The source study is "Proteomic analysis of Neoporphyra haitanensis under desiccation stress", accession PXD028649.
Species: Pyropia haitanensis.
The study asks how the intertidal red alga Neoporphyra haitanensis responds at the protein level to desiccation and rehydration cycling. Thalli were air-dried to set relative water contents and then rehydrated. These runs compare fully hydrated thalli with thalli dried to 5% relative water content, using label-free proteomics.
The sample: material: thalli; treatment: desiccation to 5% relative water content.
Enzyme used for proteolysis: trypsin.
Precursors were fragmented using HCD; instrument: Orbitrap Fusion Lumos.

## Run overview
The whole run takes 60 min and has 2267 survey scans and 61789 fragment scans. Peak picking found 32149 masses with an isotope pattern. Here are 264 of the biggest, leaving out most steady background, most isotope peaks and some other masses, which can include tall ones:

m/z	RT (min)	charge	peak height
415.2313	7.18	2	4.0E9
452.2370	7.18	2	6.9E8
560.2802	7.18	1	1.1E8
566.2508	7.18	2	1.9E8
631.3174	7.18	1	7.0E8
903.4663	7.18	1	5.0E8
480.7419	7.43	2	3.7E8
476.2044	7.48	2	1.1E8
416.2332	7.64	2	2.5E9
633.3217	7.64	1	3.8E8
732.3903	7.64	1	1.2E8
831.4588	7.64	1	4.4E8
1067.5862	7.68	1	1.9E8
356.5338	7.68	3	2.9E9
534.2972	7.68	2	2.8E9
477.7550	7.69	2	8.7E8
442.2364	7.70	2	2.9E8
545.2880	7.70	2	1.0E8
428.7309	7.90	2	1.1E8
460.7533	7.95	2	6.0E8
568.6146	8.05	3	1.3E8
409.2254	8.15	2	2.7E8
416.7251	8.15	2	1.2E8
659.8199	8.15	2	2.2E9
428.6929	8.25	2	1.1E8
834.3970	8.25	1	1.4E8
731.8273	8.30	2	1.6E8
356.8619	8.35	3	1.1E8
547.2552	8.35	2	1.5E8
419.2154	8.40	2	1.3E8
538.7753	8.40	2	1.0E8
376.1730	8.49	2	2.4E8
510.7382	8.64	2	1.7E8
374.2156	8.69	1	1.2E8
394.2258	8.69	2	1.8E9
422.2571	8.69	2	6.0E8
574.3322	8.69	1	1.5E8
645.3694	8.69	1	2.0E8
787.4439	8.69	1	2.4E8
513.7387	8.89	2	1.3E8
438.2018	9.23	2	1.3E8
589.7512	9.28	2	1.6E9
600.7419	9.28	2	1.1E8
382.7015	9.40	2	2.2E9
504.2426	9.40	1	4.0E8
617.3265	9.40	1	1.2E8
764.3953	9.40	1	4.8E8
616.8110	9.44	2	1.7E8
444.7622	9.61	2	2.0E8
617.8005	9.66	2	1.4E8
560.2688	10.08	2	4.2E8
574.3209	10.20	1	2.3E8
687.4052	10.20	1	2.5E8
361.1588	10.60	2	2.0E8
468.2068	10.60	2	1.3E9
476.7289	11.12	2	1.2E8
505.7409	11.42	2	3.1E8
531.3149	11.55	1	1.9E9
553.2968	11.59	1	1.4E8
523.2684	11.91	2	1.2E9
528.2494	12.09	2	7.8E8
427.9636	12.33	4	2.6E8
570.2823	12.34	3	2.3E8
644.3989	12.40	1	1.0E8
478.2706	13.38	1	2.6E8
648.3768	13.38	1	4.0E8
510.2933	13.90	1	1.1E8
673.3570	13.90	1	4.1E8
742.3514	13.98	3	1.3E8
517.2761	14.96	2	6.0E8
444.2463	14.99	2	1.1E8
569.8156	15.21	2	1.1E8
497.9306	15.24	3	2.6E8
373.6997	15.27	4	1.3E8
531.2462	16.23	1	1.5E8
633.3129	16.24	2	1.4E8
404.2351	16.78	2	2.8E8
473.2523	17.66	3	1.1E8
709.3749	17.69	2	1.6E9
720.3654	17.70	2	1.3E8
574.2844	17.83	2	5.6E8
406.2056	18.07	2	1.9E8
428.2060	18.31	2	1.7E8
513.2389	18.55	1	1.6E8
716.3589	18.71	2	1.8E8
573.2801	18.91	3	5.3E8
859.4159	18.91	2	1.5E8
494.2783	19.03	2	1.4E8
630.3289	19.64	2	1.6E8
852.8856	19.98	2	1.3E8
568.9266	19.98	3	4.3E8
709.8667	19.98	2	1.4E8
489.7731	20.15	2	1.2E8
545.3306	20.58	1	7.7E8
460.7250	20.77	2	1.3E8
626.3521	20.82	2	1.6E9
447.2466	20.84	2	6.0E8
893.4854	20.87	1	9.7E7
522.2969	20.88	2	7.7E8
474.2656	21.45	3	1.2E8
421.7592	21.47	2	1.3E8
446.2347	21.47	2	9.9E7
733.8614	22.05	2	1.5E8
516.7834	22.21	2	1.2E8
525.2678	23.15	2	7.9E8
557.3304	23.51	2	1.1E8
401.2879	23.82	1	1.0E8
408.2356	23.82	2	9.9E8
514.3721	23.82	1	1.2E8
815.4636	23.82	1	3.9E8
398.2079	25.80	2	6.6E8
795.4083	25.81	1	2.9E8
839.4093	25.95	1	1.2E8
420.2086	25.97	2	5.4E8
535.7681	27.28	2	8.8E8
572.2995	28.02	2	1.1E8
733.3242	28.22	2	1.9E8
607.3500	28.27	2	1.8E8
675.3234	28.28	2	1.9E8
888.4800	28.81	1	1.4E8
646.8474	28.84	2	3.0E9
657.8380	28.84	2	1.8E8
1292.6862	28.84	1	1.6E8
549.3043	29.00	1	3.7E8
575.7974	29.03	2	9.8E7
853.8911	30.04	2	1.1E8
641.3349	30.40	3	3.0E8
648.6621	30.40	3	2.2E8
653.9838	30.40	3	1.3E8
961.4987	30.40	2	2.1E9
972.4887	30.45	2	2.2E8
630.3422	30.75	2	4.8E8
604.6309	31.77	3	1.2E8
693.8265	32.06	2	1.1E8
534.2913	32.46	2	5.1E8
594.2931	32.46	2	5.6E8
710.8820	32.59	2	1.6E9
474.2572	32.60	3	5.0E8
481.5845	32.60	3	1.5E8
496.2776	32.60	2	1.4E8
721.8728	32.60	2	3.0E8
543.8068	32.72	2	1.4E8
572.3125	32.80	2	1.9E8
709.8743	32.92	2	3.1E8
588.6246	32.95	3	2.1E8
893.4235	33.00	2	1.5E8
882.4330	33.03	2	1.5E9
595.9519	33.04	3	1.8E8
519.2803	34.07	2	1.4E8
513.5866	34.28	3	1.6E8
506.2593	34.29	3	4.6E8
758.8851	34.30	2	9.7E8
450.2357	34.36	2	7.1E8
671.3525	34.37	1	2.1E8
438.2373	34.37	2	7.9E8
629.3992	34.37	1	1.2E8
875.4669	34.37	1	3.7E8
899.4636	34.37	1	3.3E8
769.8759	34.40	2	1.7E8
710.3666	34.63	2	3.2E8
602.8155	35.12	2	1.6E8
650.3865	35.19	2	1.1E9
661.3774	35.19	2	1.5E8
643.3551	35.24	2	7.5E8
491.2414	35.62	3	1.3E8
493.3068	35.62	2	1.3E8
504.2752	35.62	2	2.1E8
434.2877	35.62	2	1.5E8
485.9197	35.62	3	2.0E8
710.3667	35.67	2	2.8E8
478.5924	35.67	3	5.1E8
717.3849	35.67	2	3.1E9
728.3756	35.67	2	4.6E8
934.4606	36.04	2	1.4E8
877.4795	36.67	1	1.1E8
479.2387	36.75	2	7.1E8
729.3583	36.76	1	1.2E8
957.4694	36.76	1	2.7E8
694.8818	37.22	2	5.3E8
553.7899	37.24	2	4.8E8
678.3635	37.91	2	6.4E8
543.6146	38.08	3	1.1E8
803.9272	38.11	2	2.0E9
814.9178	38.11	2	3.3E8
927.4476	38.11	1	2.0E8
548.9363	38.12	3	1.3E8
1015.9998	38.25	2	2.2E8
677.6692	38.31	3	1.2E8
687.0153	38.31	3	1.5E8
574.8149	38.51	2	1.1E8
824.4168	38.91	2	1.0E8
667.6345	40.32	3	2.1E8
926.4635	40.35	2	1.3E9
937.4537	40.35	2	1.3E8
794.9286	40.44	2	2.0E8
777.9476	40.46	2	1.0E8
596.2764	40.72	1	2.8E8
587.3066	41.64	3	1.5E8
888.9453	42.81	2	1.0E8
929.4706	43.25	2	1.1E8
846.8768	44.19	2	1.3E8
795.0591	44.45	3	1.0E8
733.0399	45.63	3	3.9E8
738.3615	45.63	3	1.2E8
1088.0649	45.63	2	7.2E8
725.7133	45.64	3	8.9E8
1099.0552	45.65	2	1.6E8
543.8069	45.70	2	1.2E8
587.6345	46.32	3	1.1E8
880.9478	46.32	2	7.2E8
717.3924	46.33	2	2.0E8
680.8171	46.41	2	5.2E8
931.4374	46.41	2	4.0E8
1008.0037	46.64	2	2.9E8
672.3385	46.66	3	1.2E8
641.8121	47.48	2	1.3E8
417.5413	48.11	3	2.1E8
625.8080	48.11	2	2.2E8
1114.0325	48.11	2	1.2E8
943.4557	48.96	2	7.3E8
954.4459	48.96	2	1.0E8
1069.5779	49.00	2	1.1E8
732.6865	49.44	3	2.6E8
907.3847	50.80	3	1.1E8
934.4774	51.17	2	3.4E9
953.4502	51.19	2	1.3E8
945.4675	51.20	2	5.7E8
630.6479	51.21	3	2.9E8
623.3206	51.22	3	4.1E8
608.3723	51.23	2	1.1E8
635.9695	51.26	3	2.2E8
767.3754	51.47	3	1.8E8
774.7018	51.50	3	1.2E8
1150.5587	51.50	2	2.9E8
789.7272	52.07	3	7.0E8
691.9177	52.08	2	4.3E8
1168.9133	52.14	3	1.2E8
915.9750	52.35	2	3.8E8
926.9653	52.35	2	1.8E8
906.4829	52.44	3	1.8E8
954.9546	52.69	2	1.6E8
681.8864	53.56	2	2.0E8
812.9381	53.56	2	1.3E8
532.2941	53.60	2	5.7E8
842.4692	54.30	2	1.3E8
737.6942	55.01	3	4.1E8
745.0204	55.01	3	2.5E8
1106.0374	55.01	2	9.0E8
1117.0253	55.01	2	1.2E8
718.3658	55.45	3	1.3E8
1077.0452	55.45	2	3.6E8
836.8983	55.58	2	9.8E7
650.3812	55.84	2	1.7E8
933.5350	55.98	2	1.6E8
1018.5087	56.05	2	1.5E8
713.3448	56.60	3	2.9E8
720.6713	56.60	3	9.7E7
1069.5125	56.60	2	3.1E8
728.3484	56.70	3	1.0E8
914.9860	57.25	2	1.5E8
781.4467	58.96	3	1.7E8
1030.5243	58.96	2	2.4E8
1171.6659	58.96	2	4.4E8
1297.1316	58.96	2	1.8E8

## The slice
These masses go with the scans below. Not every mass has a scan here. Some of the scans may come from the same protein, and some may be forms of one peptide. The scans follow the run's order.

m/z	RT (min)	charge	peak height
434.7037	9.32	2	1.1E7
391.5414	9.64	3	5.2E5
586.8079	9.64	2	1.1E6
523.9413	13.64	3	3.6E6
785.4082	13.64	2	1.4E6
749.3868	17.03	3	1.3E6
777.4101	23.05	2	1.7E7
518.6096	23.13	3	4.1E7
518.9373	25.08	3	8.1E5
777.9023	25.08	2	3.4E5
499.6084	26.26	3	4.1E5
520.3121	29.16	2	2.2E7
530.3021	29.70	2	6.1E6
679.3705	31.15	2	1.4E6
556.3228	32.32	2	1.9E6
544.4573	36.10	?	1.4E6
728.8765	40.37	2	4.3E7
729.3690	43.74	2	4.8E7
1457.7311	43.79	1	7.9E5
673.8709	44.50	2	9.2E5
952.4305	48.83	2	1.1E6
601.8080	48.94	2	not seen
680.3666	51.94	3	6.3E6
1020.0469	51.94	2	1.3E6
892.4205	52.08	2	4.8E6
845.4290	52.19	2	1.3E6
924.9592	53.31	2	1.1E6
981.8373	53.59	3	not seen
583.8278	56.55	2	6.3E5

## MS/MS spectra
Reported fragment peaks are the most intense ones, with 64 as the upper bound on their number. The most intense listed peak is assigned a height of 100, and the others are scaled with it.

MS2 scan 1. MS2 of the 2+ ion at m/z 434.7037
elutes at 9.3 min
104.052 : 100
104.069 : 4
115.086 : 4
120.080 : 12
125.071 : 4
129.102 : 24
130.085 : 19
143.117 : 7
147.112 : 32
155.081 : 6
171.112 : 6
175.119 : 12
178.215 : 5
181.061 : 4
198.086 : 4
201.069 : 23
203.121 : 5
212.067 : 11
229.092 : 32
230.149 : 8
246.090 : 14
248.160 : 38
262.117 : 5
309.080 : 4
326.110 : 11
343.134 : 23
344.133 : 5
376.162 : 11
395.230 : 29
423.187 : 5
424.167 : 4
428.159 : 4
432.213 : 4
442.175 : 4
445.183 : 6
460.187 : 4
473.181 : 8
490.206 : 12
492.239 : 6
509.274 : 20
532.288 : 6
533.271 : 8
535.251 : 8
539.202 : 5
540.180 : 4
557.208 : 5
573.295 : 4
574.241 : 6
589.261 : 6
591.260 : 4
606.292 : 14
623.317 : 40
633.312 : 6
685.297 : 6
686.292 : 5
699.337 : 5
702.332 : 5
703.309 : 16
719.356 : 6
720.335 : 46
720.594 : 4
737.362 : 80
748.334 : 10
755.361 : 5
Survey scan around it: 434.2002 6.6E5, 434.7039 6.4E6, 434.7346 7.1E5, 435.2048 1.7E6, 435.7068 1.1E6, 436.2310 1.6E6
Suggested sequence: MNNNFTK
Chance of being right: 0.99
Protein: Photosystem I reaction center subunit IX (psaJ, Q1XDU3, Pyropia yezoensis)
Annotated peaks: 104.05 -> imm(M), 120.08 -> imm(F), 129.10 -> y1-H2O, 130.09 -> y1-NH3, 147.11 -> y1, 229.09 -> internal-NN, 230.15 -> y2-H2O, 246.09 -> b2, 248.16 -> y2, 343.13 -> internal-NNN, 376.16 -> internal-NNF, 395.23 -> y3, 490.21 -> internal-NNNF, 492.24 -> y4-NH3, 509.27 -> y4, 606.29 -> y5-NH3, 623.32 -> y5, 719.36 -> y6-H2O, 720.34 -> y6-NH3, 737.36 -> y6

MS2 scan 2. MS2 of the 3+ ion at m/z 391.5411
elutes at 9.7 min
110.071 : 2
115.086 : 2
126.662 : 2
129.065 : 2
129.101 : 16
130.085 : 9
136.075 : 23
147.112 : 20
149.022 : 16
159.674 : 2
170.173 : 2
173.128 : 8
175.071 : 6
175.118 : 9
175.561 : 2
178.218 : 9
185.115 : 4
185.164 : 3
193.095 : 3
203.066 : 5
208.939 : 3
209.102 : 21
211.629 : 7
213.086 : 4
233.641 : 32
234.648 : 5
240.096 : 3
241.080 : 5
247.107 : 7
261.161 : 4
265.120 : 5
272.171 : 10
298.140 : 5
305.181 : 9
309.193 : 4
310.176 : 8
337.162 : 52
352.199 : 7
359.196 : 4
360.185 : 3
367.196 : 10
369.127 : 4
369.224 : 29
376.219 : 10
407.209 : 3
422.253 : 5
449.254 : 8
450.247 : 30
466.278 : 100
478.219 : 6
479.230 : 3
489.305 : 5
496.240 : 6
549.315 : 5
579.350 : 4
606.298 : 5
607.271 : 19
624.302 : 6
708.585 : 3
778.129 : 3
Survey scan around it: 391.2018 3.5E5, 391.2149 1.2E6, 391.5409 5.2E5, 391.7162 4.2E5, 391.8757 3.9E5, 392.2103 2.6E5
Suggested sequence: AHQLVQEGYK
Chance of being right: 0.99
Protein: Uncharacterized protein (I4F81_005572, A0ACC3BZM5, Pyropia yezoensis)
Annotated peaks: 110.07 -> imm(H), 129.10 -> y1-H2O, 130.09 -> y1-NH3, 136.08 -> imm(Y), 147.11 -> y1, 209.10 -> b2, 310.18 -> y2, 337.16 -> b3, 367.20 -> y3, 422.25 -> a4, 450.25 -> b4, 496.24 -> y4, 549.32 -> b5, 606.30 -> y5-H2O, 607.27 -> y5-NH3, 624.30 -> y5

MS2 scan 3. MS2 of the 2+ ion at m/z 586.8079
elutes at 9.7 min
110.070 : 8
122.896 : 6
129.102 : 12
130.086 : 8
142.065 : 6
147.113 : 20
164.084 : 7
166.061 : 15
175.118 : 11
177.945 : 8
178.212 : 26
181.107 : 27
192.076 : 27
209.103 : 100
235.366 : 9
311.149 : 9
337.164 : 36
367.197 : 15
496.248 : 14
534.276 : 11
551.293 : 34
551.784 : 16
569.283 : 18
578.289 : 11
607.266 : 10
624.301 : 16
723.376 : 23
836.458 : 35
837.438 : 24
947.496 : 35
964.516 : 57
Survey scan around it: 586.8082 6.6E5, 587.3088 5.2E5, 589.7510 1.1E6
Same neutral mass as scan 2, in a different charge state and at about the same time. Recurring here: scan 2's b2, b3, y1, y3, y4 and y5.
Suggested sequence: AHQLVQEGYK
Chance of being right: 0.99
Protein: Uncharacterized protein (I4F81_005572, A0ACC3BZM5, Pyropia yezoensis)
Annotated peaks: 110.07 -> imm(H), 129.10 -> y1-H2O, 130.09 -> y1-NH3, 147.11 -> y1, 181.11 -> a2, 209.10 -> b2, 337.16 -> b3, 367.20 -> y3, 496.25 -> y4, 551.29 -> y9^2, 578.29 -> p-NH3^2, 607.27 -> y5-NH3, 624.30 -> y5, 723.38 -> y6, 836.46 -> y7, 947.50 -> y8-NH3, 964.52 -> y8

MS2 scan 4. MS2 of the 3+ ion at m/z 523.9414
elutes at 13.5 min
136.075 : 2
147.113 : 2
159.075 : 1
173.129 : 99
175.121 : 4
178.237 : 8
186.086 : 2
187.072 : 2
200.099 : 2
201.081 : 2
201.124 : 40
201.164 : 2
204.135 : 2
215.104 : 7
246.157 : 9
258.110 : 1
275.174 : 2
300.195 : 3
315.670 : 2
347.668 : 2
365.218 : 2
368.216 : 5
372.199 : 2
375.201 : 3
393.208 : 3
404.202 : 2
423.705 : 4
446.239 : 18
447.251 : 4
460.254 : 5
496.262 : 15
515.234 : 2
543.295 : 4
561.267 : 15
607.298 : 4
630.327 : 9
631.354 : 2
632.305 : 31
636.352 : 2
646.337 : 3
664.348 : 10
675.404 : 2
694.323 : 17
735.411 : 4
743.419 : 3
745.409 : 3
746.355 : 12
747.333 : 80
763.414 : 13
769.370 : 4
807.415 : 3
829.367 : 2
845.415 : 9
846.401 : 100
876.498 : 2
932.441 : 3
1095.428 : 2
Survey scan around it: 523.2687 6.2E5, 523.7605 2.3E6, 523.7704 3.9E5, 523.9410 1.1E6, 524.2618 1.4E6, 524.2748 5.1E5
Suggested sequence: LTHTGPGVLSM[Oxidation]ANAGK
Chance of being right: 0.90
Protein: Peptidyl-prolyl cis-trans isomerase (H9U2Q2, Pyropia haitanensis)
Annotated peaks: 147.11 -> y1, 204.14 -> y2, 275.17 -> y3, 347.67 -> y7^2, 404.20 -> y8^2, 460.25 -> y5, 543.30 -> y6-CH4SO, 607.30 -> y6, 630.33 -> y7-CH4SO, 636.35 -> a7, 646.34 -> b7-H2O, 664.35 -> b7, 694.32 -> y7, 745.41 -> b8-H2O, 763.41 -> b8, 807.42 -> y8, 876.50 -> b9
Another precursor seems to contribute: SIVNADAEAR [z=2] - 175.12 -> y1, 201.12 -> b2, 246.16 -> y2, 300.20 -> b3, 375.20 -> y3, 446.24 -> y4, 561.27 -> y5, 632.31 -> y6, 845.42 -> y8

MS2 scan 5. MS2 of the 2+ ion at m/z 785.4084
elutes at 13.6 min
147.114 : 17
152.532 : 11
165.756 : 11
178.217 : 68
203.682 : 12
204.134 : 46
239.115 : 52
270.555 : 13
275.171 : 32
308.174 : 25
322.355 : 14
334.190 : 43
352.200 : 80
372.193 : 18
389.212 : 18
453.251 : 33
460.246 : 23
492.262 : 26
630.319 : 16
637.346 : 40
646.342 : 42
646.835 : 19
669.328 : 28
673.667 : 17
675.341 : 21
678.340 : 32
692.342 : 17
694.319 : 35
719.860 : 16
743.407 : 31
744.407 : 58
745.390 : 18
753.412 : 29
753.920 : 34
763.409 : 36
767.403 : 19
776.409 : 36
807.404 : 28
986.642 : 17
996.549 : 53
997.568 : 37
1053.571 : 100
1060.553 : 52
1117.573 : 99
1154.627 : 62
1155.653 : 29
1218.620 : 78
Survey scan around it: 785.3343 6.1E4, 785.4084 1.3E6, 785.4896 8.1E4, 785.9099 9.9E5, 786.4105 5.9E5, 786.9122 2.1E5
The same neutral mass as scan 4, in a different charge state and at about the same time. The peaks in common include that scan's b8, y1, y2, y3, y5, y7 and y8.
Suggested sequence: LTHTGPGVLSM[Oxidation]ANAGK
Chance of being right: 0.99
Protein: Peptidyl-prolyl cis-trans isomerase (H9U2Q2, Pyropia haitanensis)
Annotated peaks: 147.11 -> y1, 204.13 -> y2, 239.12 -> internal-TH, 275.17 -> y3, 334.19 -> b3-H2O, 352.20 -> b3, 372.19 -> y4-NH3, 389.21 -> y4, 453.25 -> b4, 460.25 -> y5, 492.26 -> b5-H2O, 630.32 -> y7-CH4SO, 646.34 -> b7-H2O, 669.33 -> y14-H2O^2, 675.34 -> b14-NH3^2, 678.34 -> y14^2, 694.32 -> y7, 719.86 -> y15-H2O^2, 743.41 -> y8-CH4SO, 745.39 -> b8-H2O, 753.41 -> p-CH4SO^2, 753.92 -> p-CH4SO^2 13C, 763.41 -> b8, 776.41 -> p-H2O^2, 807.40 -> y8, 996.55 -> y11-CH4SO, 1053.57 -> y12-CH4SO, 1060.55 -> y11, 1117.57 -> y12, 1218.62 -> y13

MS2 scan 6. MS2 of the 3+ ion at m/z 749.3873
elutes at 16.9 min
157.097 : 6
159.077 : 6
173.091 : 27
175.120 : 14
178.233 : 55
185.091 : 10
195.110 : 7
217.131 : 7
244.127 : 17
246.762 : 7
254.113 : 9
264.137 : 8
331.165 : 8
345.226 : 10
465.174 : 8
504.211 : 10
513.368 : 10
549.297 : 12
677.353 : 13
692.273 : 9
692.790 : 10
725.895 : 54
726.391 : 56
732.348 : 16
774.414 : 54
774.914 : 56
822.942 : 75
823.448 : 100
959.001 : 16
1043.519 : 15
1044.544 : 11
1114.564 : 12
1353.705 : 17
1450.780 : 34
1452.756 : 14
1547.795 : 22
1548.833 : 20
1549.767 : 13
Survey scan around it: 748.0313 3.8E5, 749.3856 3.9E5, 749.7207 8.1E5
Suggested sequence: TAASPSSPPPPAAEANDATPLKR
Chance of being right: 0.90
Protein: Uncharacterized protein (I4F81_001068, A0ACC3BLU4, Pyropia yezoensis)
Annotated peaks: 157.10 -> internal-SP-CO, 159.08 -> internal-AS, 173.09 -> b2, 175.12 -> y1, 185.09 -> internal-SP, 244.13 -> b3, 331.17 -> b4, 677.35 -> y13^2, 725.90 -> y14^2, 726.39 -> y14^2 13C, 774.41 -> y15^2, 774.91 -> y15^2 13C, 822.94 -> y16^2, 823.45 -> y16^2 13C, 1043.52 -> b12-H2O, 1114.56 -> y10, 1353.71 -> y13, 1450.78 -> y14, 1547.80 -> y15

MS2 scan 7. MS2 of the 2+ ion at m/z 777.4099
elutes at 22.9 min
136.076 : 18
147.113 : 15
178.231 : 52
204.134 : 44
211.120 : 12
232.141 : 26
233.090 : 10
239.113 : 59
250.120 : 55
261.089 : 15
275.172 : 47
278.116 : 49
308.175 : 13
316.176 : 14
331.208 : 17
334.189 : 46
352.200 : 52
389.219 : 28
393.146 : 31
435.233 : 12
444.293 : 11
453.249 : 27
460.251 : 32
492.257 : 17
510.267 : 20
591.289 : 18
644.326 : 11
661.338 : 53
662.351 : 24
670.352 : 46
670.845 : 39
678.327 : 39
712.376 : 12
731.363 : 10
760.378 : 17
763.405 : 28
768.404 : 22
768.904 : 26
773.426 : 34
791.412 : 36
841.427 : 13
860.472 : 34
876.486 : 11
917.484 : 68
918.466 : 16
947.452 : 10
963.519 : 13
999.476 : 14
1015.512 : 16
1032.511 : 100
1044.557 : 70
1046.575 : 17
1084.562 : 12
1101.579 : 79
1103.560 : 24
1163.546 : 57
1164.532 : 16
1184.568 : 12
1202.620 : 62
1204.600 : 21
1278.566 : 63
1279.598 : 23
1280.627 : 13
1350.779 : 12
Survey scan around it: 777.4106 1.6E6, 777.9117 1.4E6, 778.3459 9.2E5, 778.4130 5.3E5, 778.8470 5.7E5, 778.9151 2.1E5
Relative to scan 5, the neutral mass is about 16.00 Da lighter. Shared peaks include that scan's b3, b4, b8, y1, y2, y3, y4 and y5. Moved by the same mass: scan 5's y7 to 678.33, y8 to 791.41, y11 to 1044.56, y12 to 1101.58, y13 to 1202.62.
Suggested sequence: LTHTGPGVLSMANAGK
Chance of being right: 0.99
Protein: Peptidyl-prolyl cis-trans isomerase (H9U2Q2, Pyropia haitanensis)
Annotated peaks: 147.11 -> y1, 204.13 -> y2, 211.12 -> internal-TH-CO, 239.11 -> internal-TH, 275.17 -> y3, 334.19 -> b3-H2O, 352.20 -> b3, 389.22 -> y4, 435.23 -> b4-H2O, 453.25 -> b4, 460.25 -> y5, 492.26 -> b5-H2O, 510.27 -> b5, 591.29 -> y6, 661.34 -> y14-H2O^2, 670.35 -> y14^2, 678.33 -> y7, 763.41 -> b8, 768.40 -> p-H2O^2, 768.90 -> p-NH3^2, 791.41 -> y8, 876.49 -> b9, 963.52 -> b10, 1044.56 -> y11, 1084.56 -> y12-NH3, 1101.58 -> y12, 1202.62 -> y13

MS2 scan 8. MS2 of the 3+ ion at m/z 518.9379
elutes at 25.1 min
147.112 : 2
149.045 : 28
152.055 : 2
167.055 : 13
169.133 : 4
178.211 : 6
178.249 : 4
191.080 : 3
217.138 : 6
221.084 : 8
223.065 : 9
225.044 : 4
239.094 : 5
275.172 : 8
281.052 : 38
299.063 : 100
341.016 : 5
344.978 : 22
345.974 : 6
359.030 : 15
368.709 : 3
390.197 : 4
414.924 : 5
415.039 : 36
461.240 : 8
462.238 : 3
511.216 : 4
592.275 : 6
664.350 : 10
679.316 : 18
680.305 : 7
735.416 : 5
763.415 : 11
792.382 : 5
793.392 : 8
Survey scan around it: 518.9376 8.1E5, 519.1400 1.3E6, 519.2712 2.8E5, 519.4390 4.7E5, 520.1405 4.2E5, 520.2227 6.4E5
Relative to scan 7, this peptide measures about 0.99 Da heavier. The peaks in common include scan 7's b8, y1 and y3. Moved by the same mass: that scan's y4 to 390.20, y5 to 461.24, y6 to 592.28, y7 to 679.32, y8 to 792.38.
Suggested sequence: LTHTGPGVLSMAN[Deamidated]AGK
Chance of being right: 0.98
Protein: Peptidyl-prolyl cis-trans isomerase (H9U2Q2, Pyropia haitanensis)
Annotated peaks: 147.11 -> y1, 275.17 -> y3, 390.20 -> y4, 461.24 -> y5, 592.28 -> y6, 664.35 -> b7, 679.32 -> y7, 735.42 -> a8, 763.42 -> b8, 792.38 -> y8

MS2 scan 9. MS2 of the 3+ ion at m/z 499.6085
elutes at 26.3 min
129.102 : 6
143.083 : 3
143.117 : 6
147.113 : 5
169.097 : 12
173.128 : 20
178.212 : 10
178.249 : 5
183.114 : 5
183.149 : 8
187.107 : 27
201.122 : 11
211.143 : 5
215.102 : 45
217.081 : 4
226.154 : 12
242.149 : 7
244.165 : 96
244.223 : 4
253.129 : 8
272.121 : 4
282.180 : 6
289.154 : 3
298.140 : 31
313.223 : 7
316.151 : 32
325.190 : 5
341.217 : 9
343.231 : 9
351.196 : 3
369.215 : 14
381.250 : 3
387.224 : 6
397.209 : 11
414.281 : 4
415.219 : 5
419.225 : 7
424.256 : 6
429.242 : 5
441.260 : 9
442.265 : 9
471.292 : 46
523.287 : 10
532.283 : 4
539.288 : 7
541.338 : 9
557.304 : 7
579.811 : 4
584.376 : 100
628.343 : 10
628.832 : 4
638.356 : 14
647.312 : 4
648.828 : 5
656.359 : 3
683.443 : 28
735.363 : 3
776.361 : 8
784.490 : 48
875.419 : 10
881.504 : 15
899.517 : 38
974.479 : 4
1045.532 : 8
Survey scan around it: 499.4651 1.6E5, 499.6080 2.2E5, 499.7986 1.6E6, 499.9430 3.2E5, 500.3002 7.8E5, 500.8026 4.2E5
Suggested sequence: AAVPLAVVEDKDGGR
Chance of being right: 0.90
Protein: Uncharacterized protein (I4F81_009234, A0ACC3C8V2, Pyropia yezoensis)
Annotated peaks: 143.08 -> b2, 242.15 -> b3, 419.23 -> y12^3, 532.28 -> y5, 579.81 -> y11^2, 628.34 -> y12^2, 647.31 -> y6, 776.36 -> y7, 875.42 -> y8, 974.48 -> y9, 1045.53 -> y10
Another precursor seems to contribute: VDTVIGAVPK [z=2] - 147.11 -> y1, 215.10 -> b2, 244.17 -> y2, 316.15 -> b3, 415.22 -> b4, 471.29 -> y5, 584.38 -> y6, 656.36 -> b7, 683.44 -> y7, 784.49 -> y8, 899.52 -> y9

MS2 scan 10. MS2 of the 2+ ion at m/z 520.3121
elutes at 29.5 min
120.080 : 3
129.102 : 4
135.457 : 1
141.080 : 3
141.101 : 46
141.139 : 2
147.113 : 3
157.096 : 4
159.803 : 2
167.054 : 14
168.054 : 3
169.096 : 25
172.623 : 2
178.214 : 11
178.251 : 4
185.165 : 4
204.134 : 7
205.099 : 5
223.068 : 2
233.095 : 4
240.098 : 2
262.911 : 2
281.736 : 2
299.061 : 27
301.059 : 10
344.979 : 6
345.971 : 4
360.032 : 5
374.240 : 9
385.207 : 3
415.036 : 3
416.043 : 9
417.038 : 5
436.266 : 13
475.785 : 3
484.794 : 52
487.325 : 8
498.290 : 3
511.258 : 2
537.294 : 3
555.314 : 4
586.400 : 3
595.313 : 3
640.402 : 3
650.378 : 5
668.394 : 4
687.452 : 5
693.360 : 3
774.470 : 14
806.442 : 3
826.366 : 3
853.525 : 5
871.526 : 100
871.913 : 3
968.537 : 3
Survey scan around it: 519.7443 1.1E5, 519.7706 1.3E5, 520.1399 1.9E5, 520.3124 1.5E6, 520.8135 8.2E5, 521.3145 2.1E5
Suggested sequence: APPSTVLGLGK
Chance of being right: 0.99
Protein: Uncharacterized protein (I4F81_008067, A0ACC3C5U3, Pyropia yezoensis)
Annotated peaks: 129.10 -> y1-H2O, 141.10 -> a2, 147.11 -> y1, 169.10 -> b2, 204.13 -> y2, 374.24 -> y4, 385.21 -> internal-PSTV, 436.27 -> y9^2, 475.79 -> y10-H2O^2, 484.79 -> y10^2, 487.33 -> y5, 498.29 -> internal-PSTVL, 555.31 -> internal-PSTVLG, 586.40 -> y6, 774.47 -> y8, 853.53 -> y9-H2O, 871.53 -> y9

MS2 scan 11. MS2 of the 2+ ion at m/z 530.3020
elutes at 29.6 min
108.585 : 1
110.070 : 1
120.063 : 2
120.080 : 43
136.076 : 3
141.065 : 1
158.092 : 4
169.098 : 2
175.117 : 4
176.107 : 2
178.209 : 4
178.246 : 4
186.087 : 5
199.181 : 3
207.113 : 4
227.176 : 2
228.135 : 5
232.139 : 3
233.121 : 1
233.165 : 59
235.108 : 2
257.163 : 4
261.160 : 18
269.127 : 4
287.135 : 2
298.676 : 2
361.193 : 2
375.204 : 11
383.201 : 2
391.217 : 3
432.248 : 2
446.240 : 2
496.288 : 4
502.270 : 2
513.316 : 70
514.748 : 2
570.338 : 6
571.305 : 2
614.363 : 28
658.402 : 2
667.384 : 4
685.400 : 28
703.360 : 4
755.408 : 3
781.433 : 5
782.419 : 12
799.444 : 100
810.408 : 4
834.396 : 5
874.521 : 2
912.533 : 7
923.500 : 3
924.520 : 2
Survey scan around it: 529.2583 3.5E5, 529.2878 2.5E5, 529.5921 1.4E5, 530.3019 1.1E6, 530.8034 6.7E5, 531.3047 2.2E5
Suggested sequence: FLNATPALGR
Chance of being right: 0.99
Protein: Uncharacterized protein (I4F81_001068, A0ACC3BLU4, Pyropia yezoensis)
Annotated peaks: 120.08 -> imm(F), 158.09 -> y1-NH3, 169.10 -> internal-PA, 175.12 -> y1, 186.09 -> internal-NA, 228.14 -> internal-LN, 232.14 -> y2, 233.17 -> a2, 257.16 -> y5^2, 261.16 -> b2, 269.13 -> internal-NAT-H2O, 287.14 -> internal-NAT, 298.68 -> y6-H2O^2, 375.20 -> b3, 391.22 -> y8-H2O^2, 446.24 -> b4, 496.29 -> y5-NH3, 513.32 -> y5, 614.36 -> y6, 667.38 -> y7-H2O, 685.40 -> y7, 781.43 -> y8-H2O, 782.42 -> y8-NH3, 799.44 -> y8, 912.53 -> y9

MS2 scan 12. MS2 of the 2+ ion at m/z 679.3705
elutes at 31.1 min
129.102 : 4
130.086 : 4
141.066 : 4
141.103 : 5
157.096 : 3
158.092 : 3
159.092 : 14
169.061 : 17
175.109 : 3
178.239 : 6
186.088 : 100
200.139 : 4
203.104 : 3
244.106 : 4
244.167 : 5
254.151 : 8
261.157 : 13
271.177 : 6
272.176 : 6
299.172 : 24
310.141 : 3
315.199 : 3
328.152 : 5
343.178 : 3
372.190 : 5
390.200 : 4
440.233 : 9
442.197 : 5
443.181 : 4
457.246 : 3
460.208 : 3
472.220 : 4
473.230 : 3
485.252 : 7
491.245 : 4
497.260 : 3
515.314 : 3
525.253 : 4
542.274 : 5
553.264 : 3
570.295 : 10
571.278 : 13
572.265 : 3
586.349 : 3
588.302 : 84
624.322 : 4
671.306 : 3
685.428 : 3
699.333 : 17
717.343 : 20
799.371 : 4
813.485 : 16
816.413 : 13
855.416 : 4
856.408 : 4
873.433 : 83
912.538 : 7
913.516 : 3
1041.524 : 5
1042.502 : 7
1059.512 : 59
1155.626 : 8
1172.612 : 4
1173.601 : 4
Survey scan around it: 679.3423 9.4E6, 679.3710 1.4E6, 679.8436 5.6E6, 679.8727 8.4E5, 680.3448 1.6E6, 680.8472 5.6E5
Suggested sequence: TTGGEVGAVASLAPK
Chance of being right: 0.90
Protein: Uncharacterized protein (I4F81_011173, A0ACC3CF17, Pyropia yezoensis)
Annotated peaks: 129.10 -> y1-H2O, 130.09 -> y1-NH3, 175.11 -> a2, 203.10 -> b2, 244.17 -> y2, 315.20 -> y3, 515.31 -> y5, 586.35 -> y6, 685.43 -> y7, 813.49 -> y9, 912.54 -> y10, 1155.63 -> y13

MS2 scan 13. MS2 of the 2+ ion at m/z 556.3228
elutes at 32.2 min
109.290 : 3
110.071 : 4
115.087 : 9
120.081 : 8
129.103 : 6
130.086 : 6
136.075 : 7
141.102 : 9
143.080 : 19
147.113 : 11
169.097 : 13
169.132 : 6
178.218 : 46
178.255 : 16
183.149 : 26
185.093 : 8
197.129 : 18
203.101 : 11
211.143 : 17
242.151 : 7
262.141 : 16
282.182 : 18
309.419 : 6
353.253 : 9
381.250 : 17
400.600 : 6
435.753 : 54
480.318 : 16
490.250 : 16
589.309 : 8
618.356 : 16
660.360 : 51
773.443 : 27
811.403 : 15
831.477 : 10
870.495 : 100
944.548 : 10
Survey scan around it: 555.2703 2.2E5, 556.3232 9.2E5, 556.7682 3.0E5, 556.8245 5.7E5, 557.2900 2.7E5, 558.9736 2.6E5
Relative to scan 9, the neutral mass is about 385.17 Da lighter. Shared peaks include that scan's b2 and b3. Moved by the same mass: that scan's y5 to 147.11 (y1 here), y6 to 262.14 (y2 here), y8 to 490.25 (y4 here), y9 to 589.31 (y5 here), y10 to 660.36 (y6 here).
Suggested sequence: AAVPLAVVEDK
Chance of being right: 0.99
Protein: Uncharacterized protein (I4F81_009234, A0ACC3C8V2, Pyropia yezoensis)
Annotated peaks: 115.09 -> a2, 129.10 -> y1-H2O, 130.09 -> y1-NH3, 143.08 -> b2, 147.11 -> y1, 183.15 -> internal-PL-CO, 197.13 -> internal-VP, 211.14 -> internal-PL, 242.15 -> b3, 262.14 -> y2, 282.18 -> internal-PLA, 381.25 -> internal-AVPL, 435.75 -> y8^2, 480.32 -> internal-PLAVV, 490.25 -> y4, 589.31 -> y5, 660.36 -> y6, 773.44 -> y7, 870.50 -> y8

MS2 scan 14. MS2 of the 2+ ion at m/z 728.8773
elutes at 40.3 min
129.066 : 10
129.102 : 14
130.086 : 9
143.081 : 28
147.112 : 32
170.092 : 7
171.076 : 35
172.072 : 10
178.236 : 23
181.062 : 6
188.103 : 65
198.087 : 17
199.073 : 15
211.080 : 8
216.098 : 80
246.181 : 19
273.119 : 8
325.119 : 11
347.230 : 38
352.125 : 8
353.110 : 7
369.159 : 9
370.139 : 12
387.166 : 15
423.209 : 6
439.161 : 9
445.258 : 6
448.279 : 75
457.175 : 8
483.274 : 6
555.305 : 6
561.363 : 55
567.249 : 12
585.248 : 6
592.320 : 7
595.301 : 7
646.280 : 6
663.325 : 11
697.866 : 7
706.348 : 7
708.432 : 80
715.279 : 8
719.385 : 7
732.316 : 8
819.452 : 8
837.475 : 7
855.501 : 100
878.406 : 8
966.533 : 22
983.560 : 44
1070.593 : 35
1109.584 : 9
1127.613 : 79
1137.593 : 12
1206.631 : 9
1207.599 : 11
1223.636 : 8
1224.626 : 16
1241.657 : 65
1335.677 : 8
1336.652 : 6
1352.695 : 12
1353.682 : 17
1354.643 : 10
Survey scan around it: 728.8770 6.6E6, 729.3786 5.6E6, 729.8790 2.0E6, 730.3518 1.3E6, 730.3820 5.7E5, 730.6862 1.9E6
Suggested sequence: NTNGSQFFLTTVK
Chance of being right: 0.99
Protein: Peptidyl-prolyl cis-trans isomerase (H9U2Q2, Pyropia haitanensis)
Annotated peaks: 129.10 -> y1-H2O, 130.09 -> y1-NH3, 147.11 -> y1, 172.07 -> internal-NG, 188.10 -> a2, 198.09 -> b2-H2O, 199.07 -> b2-NH3, 216.10 -> b2, 246.18 -> y2, 273.12 -> internal-TNG, 347.23 -> y3, 370.14 -> b4-NH3, 387.17 -> b4, 448.28 -> y4, 457.18 -> b5-NH3, 483.27 -> y8-H2O^2, 555.31 -> y10-H2O^2, 561.36 -> y5, 708.43 -> y6, 855.50 -> y7, 966.53 -> y8-NH3, 983.56 -> y8, 1070.59 -> y9, 1127.61 -> y10, 1223.64 -> y11-H2O, 1224.63 -> y11-NH3, 1241.66 -> y11

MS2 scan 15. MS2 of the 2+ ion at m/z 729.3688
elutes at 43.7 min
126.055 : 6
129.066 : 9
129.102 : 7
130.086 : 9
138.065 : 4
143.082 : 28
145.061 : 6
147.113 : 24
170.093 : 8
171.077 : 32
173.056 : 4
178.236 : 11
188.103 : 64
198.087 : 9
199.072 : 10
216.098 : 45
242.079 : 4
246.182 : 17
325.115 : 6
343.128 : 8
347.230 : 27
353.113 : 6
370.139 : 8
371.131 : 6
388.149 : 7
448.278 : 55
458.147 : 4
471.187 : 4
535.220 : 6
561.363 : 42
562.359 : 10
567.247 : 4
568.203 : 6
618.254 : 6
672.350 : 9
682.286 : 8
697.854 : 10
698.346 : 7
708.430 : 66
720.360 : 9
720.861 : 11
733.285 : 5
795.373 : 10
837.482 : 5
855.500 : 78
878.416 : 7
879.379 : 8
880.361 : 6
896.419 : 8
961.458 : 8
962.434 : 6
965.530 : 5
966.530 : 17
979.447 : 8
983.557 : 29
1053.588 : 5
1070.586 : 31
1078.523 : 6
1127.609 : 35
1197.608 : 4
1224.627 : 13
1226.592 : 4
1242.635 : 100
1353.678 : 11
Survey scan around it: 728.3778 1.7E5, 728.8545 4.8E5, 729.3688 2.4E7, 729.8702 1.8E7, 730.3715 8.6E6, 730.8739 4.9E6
Suggested sequence: DTNGSQFFLTTVK
Chance of being right: 0.99
Protein: Peptidyl-prolyl cis-trans isomerase (H9U2Q2, Pyropia haitanensis) (or a close relative)
Annotated peaks: 129.10 -> y1-H2O, 130.09 -> y1-NH3, 145.06 -> internal-GS, 147.11 -> y1, 188.10 -> internal-TN-CO, 198.09 -> internal-TN-H2O, 199.07 -> b2-H2O, 216.10 -> internal-TN, 246.18 -> y2, 347.23 -> y3, 370.14 -> b4-H2O, 388.15 -> b4, 448.28 -> y4, 458.15 -> b5-NH3, 561.36 -> y5, 708.43 -> y6, 720.36 -> p-H2O^2, 720.86 -> p-NH3^2, 733.29 -> b7-NH3, 837.48 -> y7-H2O, 855.50 -> y7, 966.53 -> y8-NH3, 983.56 -> y8, 1070.59 -> y9, 1127.61 -> y10, 1224.63 -> y11-NH3

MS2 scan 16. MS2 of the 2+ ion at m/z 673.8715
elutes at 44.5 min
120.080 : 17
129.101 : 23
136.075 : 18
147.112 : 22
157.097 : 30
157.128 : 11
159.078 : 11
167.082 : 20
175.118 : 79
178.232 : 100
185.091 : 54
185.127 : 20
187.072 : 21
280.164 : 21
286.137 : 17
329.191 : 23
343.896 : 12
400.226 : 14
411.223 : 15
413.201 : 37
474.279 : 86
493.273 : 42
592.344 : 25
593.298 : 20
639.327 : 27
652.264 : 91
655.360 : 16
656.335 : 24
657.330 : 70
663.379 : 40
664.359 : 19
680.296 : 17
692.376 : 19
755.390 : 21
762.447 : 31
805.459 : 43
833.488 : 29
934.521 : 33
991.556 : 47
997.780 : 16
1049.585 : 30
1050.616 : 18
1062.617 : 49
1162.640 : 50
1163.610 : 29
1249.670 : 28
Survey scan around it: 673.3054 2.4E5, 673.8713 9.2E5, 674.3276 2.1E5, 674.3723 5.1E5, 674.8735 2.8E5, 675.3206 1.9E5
Suggested sequence: PSLDTAVAVFQAK
Chance of being right: 0.99
Protein: Uncharacterized protein (I4F81_009234, A0ACC3C8V2, Pyropia yezoensis)
Annotated peaks: 120.08 -> imm(F), 129.10 -> y1-H2O, 147.11 -> y1, 157.10 -> a2, 167.08 -> b2-H2O, 185.09 -> b2, 280.16 -> b3-H2O, 413.20 -> b4, 493.27 -> y4, 592.34 -> y5, 663.38 -> y6, 755.39 -> b8, 762.45 -> y7, 833.49 -> y8, 1162.64 -> y11, 1249.67 -> y12

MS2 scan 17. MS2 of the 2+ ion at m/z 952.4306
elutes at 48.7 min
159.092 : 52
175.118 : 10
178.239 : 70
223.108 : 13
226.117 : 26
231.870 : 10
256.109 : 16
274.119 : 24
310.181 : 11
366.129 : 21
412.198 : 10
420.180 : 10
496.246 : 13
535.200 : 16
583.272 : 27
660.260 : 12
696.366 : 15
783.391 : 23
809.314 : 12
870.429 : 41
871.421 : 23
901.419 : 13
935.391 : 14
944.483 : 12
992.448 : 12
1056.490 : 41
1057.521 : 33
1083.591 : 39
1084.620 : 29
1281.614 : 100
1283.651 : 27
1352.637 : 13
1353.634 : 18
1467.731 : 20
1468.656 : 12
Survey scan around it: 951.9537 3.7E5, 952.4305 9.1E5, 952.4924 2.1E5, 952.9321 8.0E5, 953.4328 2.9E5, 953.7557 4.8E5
Suggested sequence: WSYDAPQWSSLSDAYK
Chance of being right: 0.99
Protein: Uncharacterized protein (I4F81_009234, A0ACC3C8V2, Pyropia yezoensis)
Annotated peaks: 159.09 -> imm(W), 226.12 -> internal-PQ, 256.11 -> b2-H2O, 274.12 -> b2, 310.18 -> y2, 366.13 -> internal-SYD, 412.20 -> internal-PQW, 496.25 -> y4, 583.27 -> y5, 696.37 -> y6, 783.39 -> y7, 870.43 -> y8, 1056.49 -> y9, 1281.61 -> y11, 1352.64 -> y12, 1353.63 -> y12 13C

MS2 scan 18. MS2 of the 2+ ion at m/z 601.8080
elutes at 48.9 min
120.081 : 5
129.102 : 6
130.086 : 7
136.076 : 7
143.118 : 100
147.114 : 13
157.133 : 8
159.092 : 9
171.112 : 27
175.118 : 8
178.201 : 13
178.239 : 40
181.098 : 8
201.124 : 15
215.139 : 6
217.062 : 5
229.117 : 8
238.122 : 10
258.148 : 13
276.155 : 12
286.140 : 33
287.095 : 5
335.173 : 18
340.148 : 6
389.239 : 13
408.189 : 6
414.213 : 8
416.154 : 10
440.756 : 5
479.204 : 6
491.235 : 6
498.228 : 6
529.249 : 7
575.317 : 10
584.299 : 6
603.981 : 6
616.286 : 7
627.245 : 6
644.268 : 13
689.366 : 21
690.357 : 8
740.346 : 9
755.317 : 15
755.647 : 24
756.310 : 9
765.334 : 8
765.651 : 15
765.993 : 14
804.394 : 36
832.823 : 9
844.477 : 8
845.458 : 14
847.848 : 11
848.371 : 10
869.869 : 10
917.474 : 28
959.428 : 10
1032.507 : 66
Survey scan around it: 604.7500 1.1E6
Suggested sequence: GLDLDNWIEK
Chance of being right: 0.99
Protein: Uncharacterized protein (I4F81_005572, A0ACC3BZM5, Pyropia yezoensis)
Annotated peaks: 129.10 -> y1-H2O, 130.09 -> y1-NH3, 143.12 -> a2, 147.11 -> y1, 159.09 -> imm(W), 171.11 -> b2, 201.12 -> internal-LD-CO, 229.12 -> internal-LD, 258.15 -> a3, 276.16 -> y2, 286.14 -> b3, 389.24 -> y3, 414.21 -> internal-NWI, 416.15 -> internal-DNW, 575.32 -> y4, 689.37 -> y5, 804.39 -> y6, 917.47 -> y7, 1032.51 -> y8

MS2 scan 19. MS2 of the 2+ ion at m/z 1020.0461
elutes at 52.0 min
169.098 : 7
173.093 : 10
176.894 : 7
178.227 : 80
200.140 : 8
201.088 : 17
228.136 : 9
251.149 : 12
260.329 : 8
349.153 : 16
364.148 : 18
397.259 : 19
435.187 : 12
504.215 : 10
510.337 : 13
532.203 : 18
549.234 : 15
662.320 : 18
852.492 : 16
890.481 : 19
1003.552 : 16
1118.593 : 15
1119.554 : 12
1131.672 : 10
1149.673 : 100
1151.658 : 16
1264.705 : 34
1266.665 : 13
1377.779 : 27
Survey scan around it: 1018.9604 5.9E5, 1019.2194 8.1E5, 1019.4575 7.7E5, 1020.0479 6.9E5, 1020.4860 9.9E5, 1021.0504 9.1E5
Suggested sequence: AEYANIIDPSINLDLHLK
Chance of being right: 0.99
Protein: Uncharacterized protein (I4F81_001068, A0ACC3BLU4, Pyropia yezoensis)
Annotated peaks: 173.09 -> a2, 200.14 -> internal-NI-CO, 201.09 -> b2, 228.14 -> internal-NI, 349.15 -> internal-YAN, 364.15 -> b3, 397.26 -> y3, 435.19 -> b4, 510.34 -> y4, 532.20 -> b5-NH3, 549.23 -> b5, 662.32 -> b6, 852.49 -> y7, 1131.67 -> y10-H2O, 1149.67 -> y10, 1264.71 -> y11, 1377.78 -> y12

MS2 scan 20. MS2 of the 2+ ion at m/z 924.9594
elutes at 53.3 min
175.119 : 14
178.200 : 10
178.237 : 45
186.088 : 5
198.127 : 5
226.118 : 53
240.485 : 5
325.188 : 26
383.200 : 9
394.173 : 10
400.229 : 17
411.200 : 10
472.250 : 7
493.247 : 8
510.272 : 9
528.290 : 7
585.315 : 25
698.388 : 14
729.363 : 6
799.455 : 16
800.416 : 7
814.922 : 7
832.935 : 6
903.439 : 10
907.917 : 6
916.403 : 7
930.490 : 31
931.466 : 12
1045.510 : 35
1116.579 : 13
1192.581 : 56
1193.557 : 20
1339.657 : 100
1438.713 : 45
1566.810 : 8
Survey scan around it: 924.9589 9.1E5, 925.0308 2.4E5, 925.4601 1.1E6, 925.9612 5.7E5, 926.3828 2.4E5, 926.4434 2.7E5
Suggested sequence: ANPQVFFDMTIGGAPAGR
Chance of being right: 0.99
Protein: Peptidyl-prolyl cis-trans isomerase (H9U2Q2, Pyropia haitanensis)
Annotated peaks: 175.12 -> y1, 186.09 -> b2, 226.12 -> internal-PQ, 325.19 -> internal-PQV, 383.20 -> y4-NH3, 394.17 -> b4-NH3, 400.23 -> y4, 411.20 -> b4, 493.25 -> b5-NH3, 510.27 -> b5, 528.29 -> y6, 585.32 -> y7, 698.39 -> y8, 799.46 -> y9, 930.49 -> y10, 1045.51 -> y11, 1192.58 -> y12, 1339.66 -> y13, 1438.71 -> y14

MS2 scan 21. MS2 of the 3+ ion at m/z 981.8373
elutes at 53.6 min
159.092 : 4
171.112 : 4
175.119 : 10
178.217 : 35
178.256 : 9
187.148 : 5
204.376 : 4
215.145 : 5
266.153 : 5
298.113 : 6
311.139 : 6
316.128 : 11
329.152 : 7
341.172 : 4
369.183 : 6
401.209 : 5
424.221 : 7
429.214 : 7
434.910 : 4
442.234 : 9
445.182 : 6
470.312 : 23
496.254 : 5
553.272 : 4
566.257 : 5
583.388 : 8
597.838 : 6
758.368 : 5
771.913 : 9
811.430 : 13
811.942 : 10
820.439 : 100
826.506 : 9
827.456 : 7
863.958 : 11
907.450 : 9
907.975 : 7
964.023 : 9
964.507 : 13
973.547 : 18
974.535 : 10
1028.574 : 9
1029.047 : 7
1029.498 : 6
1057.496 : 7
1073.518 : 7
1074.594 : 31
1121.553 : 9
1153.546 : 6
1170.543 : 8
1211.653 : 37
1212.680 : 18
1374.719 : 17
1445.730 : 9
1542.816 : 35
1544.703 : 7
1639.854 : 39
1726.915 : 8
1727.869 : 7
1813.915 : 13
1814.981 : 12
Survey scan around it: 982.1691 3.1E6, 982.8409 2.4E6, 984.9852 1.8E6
Suggested sequence: IGSTTLEWEISSPPAYHTFNEIPVVR
Chance of being right: 0.99
Protein: Cytochrome c oxidase subunit 1 (cox1, I0B6Y8, Pyropia haitanensis)
Annotated peaks: 159.09 -> imm(W), 171.11 -> b2, 175.12 -> y1, 266.15 -> internal-PPA, 316.13 -> internal-EW, 429.21 -> internal-LEW, 442.23 -> b5-H2O, 470.31 -> y4, 583.39 -> y5, 771.91 -> y13^2, 811.43 -> y14-H2O^2, 820.44 -> y14^2, 863.96 -> y15^2, 907.45 -> y16^2, 964.02 -> y17^2, 973.55 -> y8, 1074.59 -> y9, 1121.55 -> y19^2, 1211.65 -> y10, 1374.72 -> y11, 1445.73 -> y12, 1542.82 -> y13, 1639.85 -> y14, 1726.92 -> y15, 1813.92 -> y16

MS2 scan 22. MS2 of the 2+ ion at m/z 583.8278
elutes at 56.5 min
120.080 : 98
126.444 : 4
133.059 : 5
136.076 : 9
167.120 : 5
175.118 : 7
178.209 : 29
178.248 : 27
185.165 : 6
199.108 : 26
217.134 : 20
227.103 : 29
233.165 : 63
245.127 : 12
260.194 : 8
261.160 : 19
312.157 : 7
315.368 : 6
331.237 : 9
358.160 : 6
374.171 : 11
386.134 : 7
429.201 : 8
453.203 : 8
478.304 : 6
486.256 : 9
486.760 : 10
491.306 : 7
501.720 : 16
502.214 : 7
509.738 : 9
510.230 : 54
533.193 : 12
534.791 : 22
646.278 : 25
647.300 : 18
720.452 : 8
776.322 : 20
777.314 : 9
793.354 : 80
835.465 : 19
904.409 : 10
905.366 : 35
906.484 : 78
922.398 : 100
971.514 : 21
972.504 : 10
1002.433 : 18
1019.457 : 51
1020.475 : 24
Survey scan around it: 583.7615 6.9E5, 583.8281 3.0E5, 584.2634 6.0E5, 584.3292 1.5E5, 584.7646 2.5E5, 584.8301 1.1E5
Suggested sequence: FLADELFALK
Chance of being right: 0.95
Protein: Uncharacterized protein (I4F81_005246, A0ACC3BYJ8, Pyropia yezoensis)
Annotated peaks: 120.08 -> imm(F), 233.17 -> a2, 260.19 -> y2, 261.16 -> b2, 331.24 -> y3, 358.16 -> internal-DEL, 429.20 -> internal-LADE, 478.30 -> y4, 835.47 -> y7, 906.48 -> y8

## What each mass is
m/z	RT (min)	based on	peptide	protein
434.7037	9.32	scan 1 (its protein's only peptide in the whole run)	MNNNFTK	psaJ (rests on one peptide)
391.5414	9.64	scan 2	AHQLVQEGYK	Uncharacterized protein (A0ACC3BZM5)
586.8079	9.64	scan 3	AHQLVQEGYK	Uncharacterized protein (A0ACC3BZM5)
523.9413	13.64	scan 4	LTHTGPGVLSM[Oxidation]ANAGK	Peptidyl-prolyl cis-trans isomerase (H9U2Q2)
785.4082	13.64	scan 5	LTHTGPGVLSM[Oxidation]ANAGK	Peptidyl-prolyl cis-trans isomerase (H9U2Q2)
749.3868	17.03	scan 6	TAASPSSPPPPAAEANDATPLKR	Uncharacterized protein (A0ACC3BLU4)
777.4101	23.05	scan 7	LTHTGPGVLSMANAGK	Peptidyl-prolyl cis-trans isomerase (H9U2Q2)
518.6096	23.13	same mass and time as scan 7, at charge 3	LTHTGPGVLSMANAGK	Peptidyl-prolyl cis-trans isomerase (H9U2Q2)
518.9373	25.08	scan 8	LTHTGPGVLSMAN[Deamidated]AGK	Peptidyl-prolyl cis-trans isomerase (H9U2Q2)
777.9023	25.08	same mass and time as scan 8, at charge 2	LTHTGPGVLSMAN[Deamidated]AGK	Peptidyl-prolyl cis-trans isomerase (H9U2Q2)
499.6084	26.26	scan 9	AAVPLAVVEDKDGGR	Uncharacterized protein (A0ACC3C8V2)
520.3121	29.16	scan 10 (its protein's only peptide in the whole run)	APPSTVLGLGK	Uncharacterized protein (A0ACC3C5U3) (rests on one peptide)
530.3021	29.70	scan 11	FLNATPALGR	Uncharacterized protein (A0ACC3BLU4)
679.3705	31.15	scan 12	TTGGEVGAVASLAPK	Uncharacterized protein (A0ACC3CF17)
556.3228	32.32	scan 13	AAVPLAVVEDK	Uncharacterized protein (A0ACC3C8V2)
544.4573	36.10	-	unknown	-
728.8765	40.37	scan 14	NTNGSQFFLTTVK	Peptidyl-prolyl cis-trans isomerase (H9U2Q2)
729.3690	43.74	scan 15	DTNGSQFFLTTVK	Peptidyl-prolyl cis-trans isomerase (H9U2Q2) (or a close relative)
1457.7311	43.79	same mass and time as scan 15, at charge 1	DTNGSQFFLTTVK	Peptidyl-prolyl cis-trans isomerase (H9U2Q2) (or a close relative)
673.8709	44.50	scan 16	PSLDTAVAVFQAK	Uncharacterized protein (A0ACC3C8V2)
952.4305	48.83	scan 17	WSYDAPQWSSLSDAYK	Uncharacterized protein (A0ACC3C8V2)
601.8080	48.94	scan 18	GLDLDNWIEK	Uncharacterized protein (A0ACC3BZM5)
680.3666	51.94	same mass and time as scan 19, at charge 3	AEYANIIDPSINLDLHLK	Uncharacterized protein (A0ACC3BLU4)
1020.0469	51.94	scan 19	AEYANIIDPSINLDLHLK	Uncharacterized protein (A0ACC3BLU4)
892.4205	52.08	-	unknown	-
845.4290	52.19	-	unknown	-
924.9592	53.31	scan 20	ANPQVFFDMTIGGAPAGR	Peptidyl-prolyl cis-trans isomerase (H9U2Q2)
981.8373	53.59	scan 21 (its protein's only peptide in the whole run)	IGSTTLEWEISSPPAYHTFNEIPVVR	cox1 (rests on one peptide)
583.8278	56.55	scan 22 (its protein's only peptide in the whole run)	FLADELFALK	Uncharacterized protein (A0ACC3BYJ8) (rests on one peptide)

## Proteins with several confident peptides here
- Scans 2, 3 and 18: 2 peptides of Uncharacterized protein (I4F81_005572, A0ACC3BZM5, Pyropia yezoensis). These scans cover residues 2-11 and 196-205 of its 267 residues.
- Scans 4, 5, 7, 8, 14, 15 and 20: 4 peptides of Peptidyl-prolyl cis-trans isomerase (H9U2Q2, Pyropia haitanensis). These scans cover residues 2-19 and 90-118 of its 164 residues. 1 of the peptides could also come from a close relative.
- Scans 6, 11 and 19: 3 peptides of Uncharacterized protein (I4F81_001068, A0ACC3BLU4, Pyropia yezoensis). These scans cover residues 47-79 and 111-128 of its 165 residues.
- Scans 9, 13, 16 and 17: 4 peptides of Uncharacterized protein (I4F81_009234, A0ACC3C8V2, Pyropia yezoensis). These scans cover residues 241-256, 283-295 and 386-400 of its 607 residues.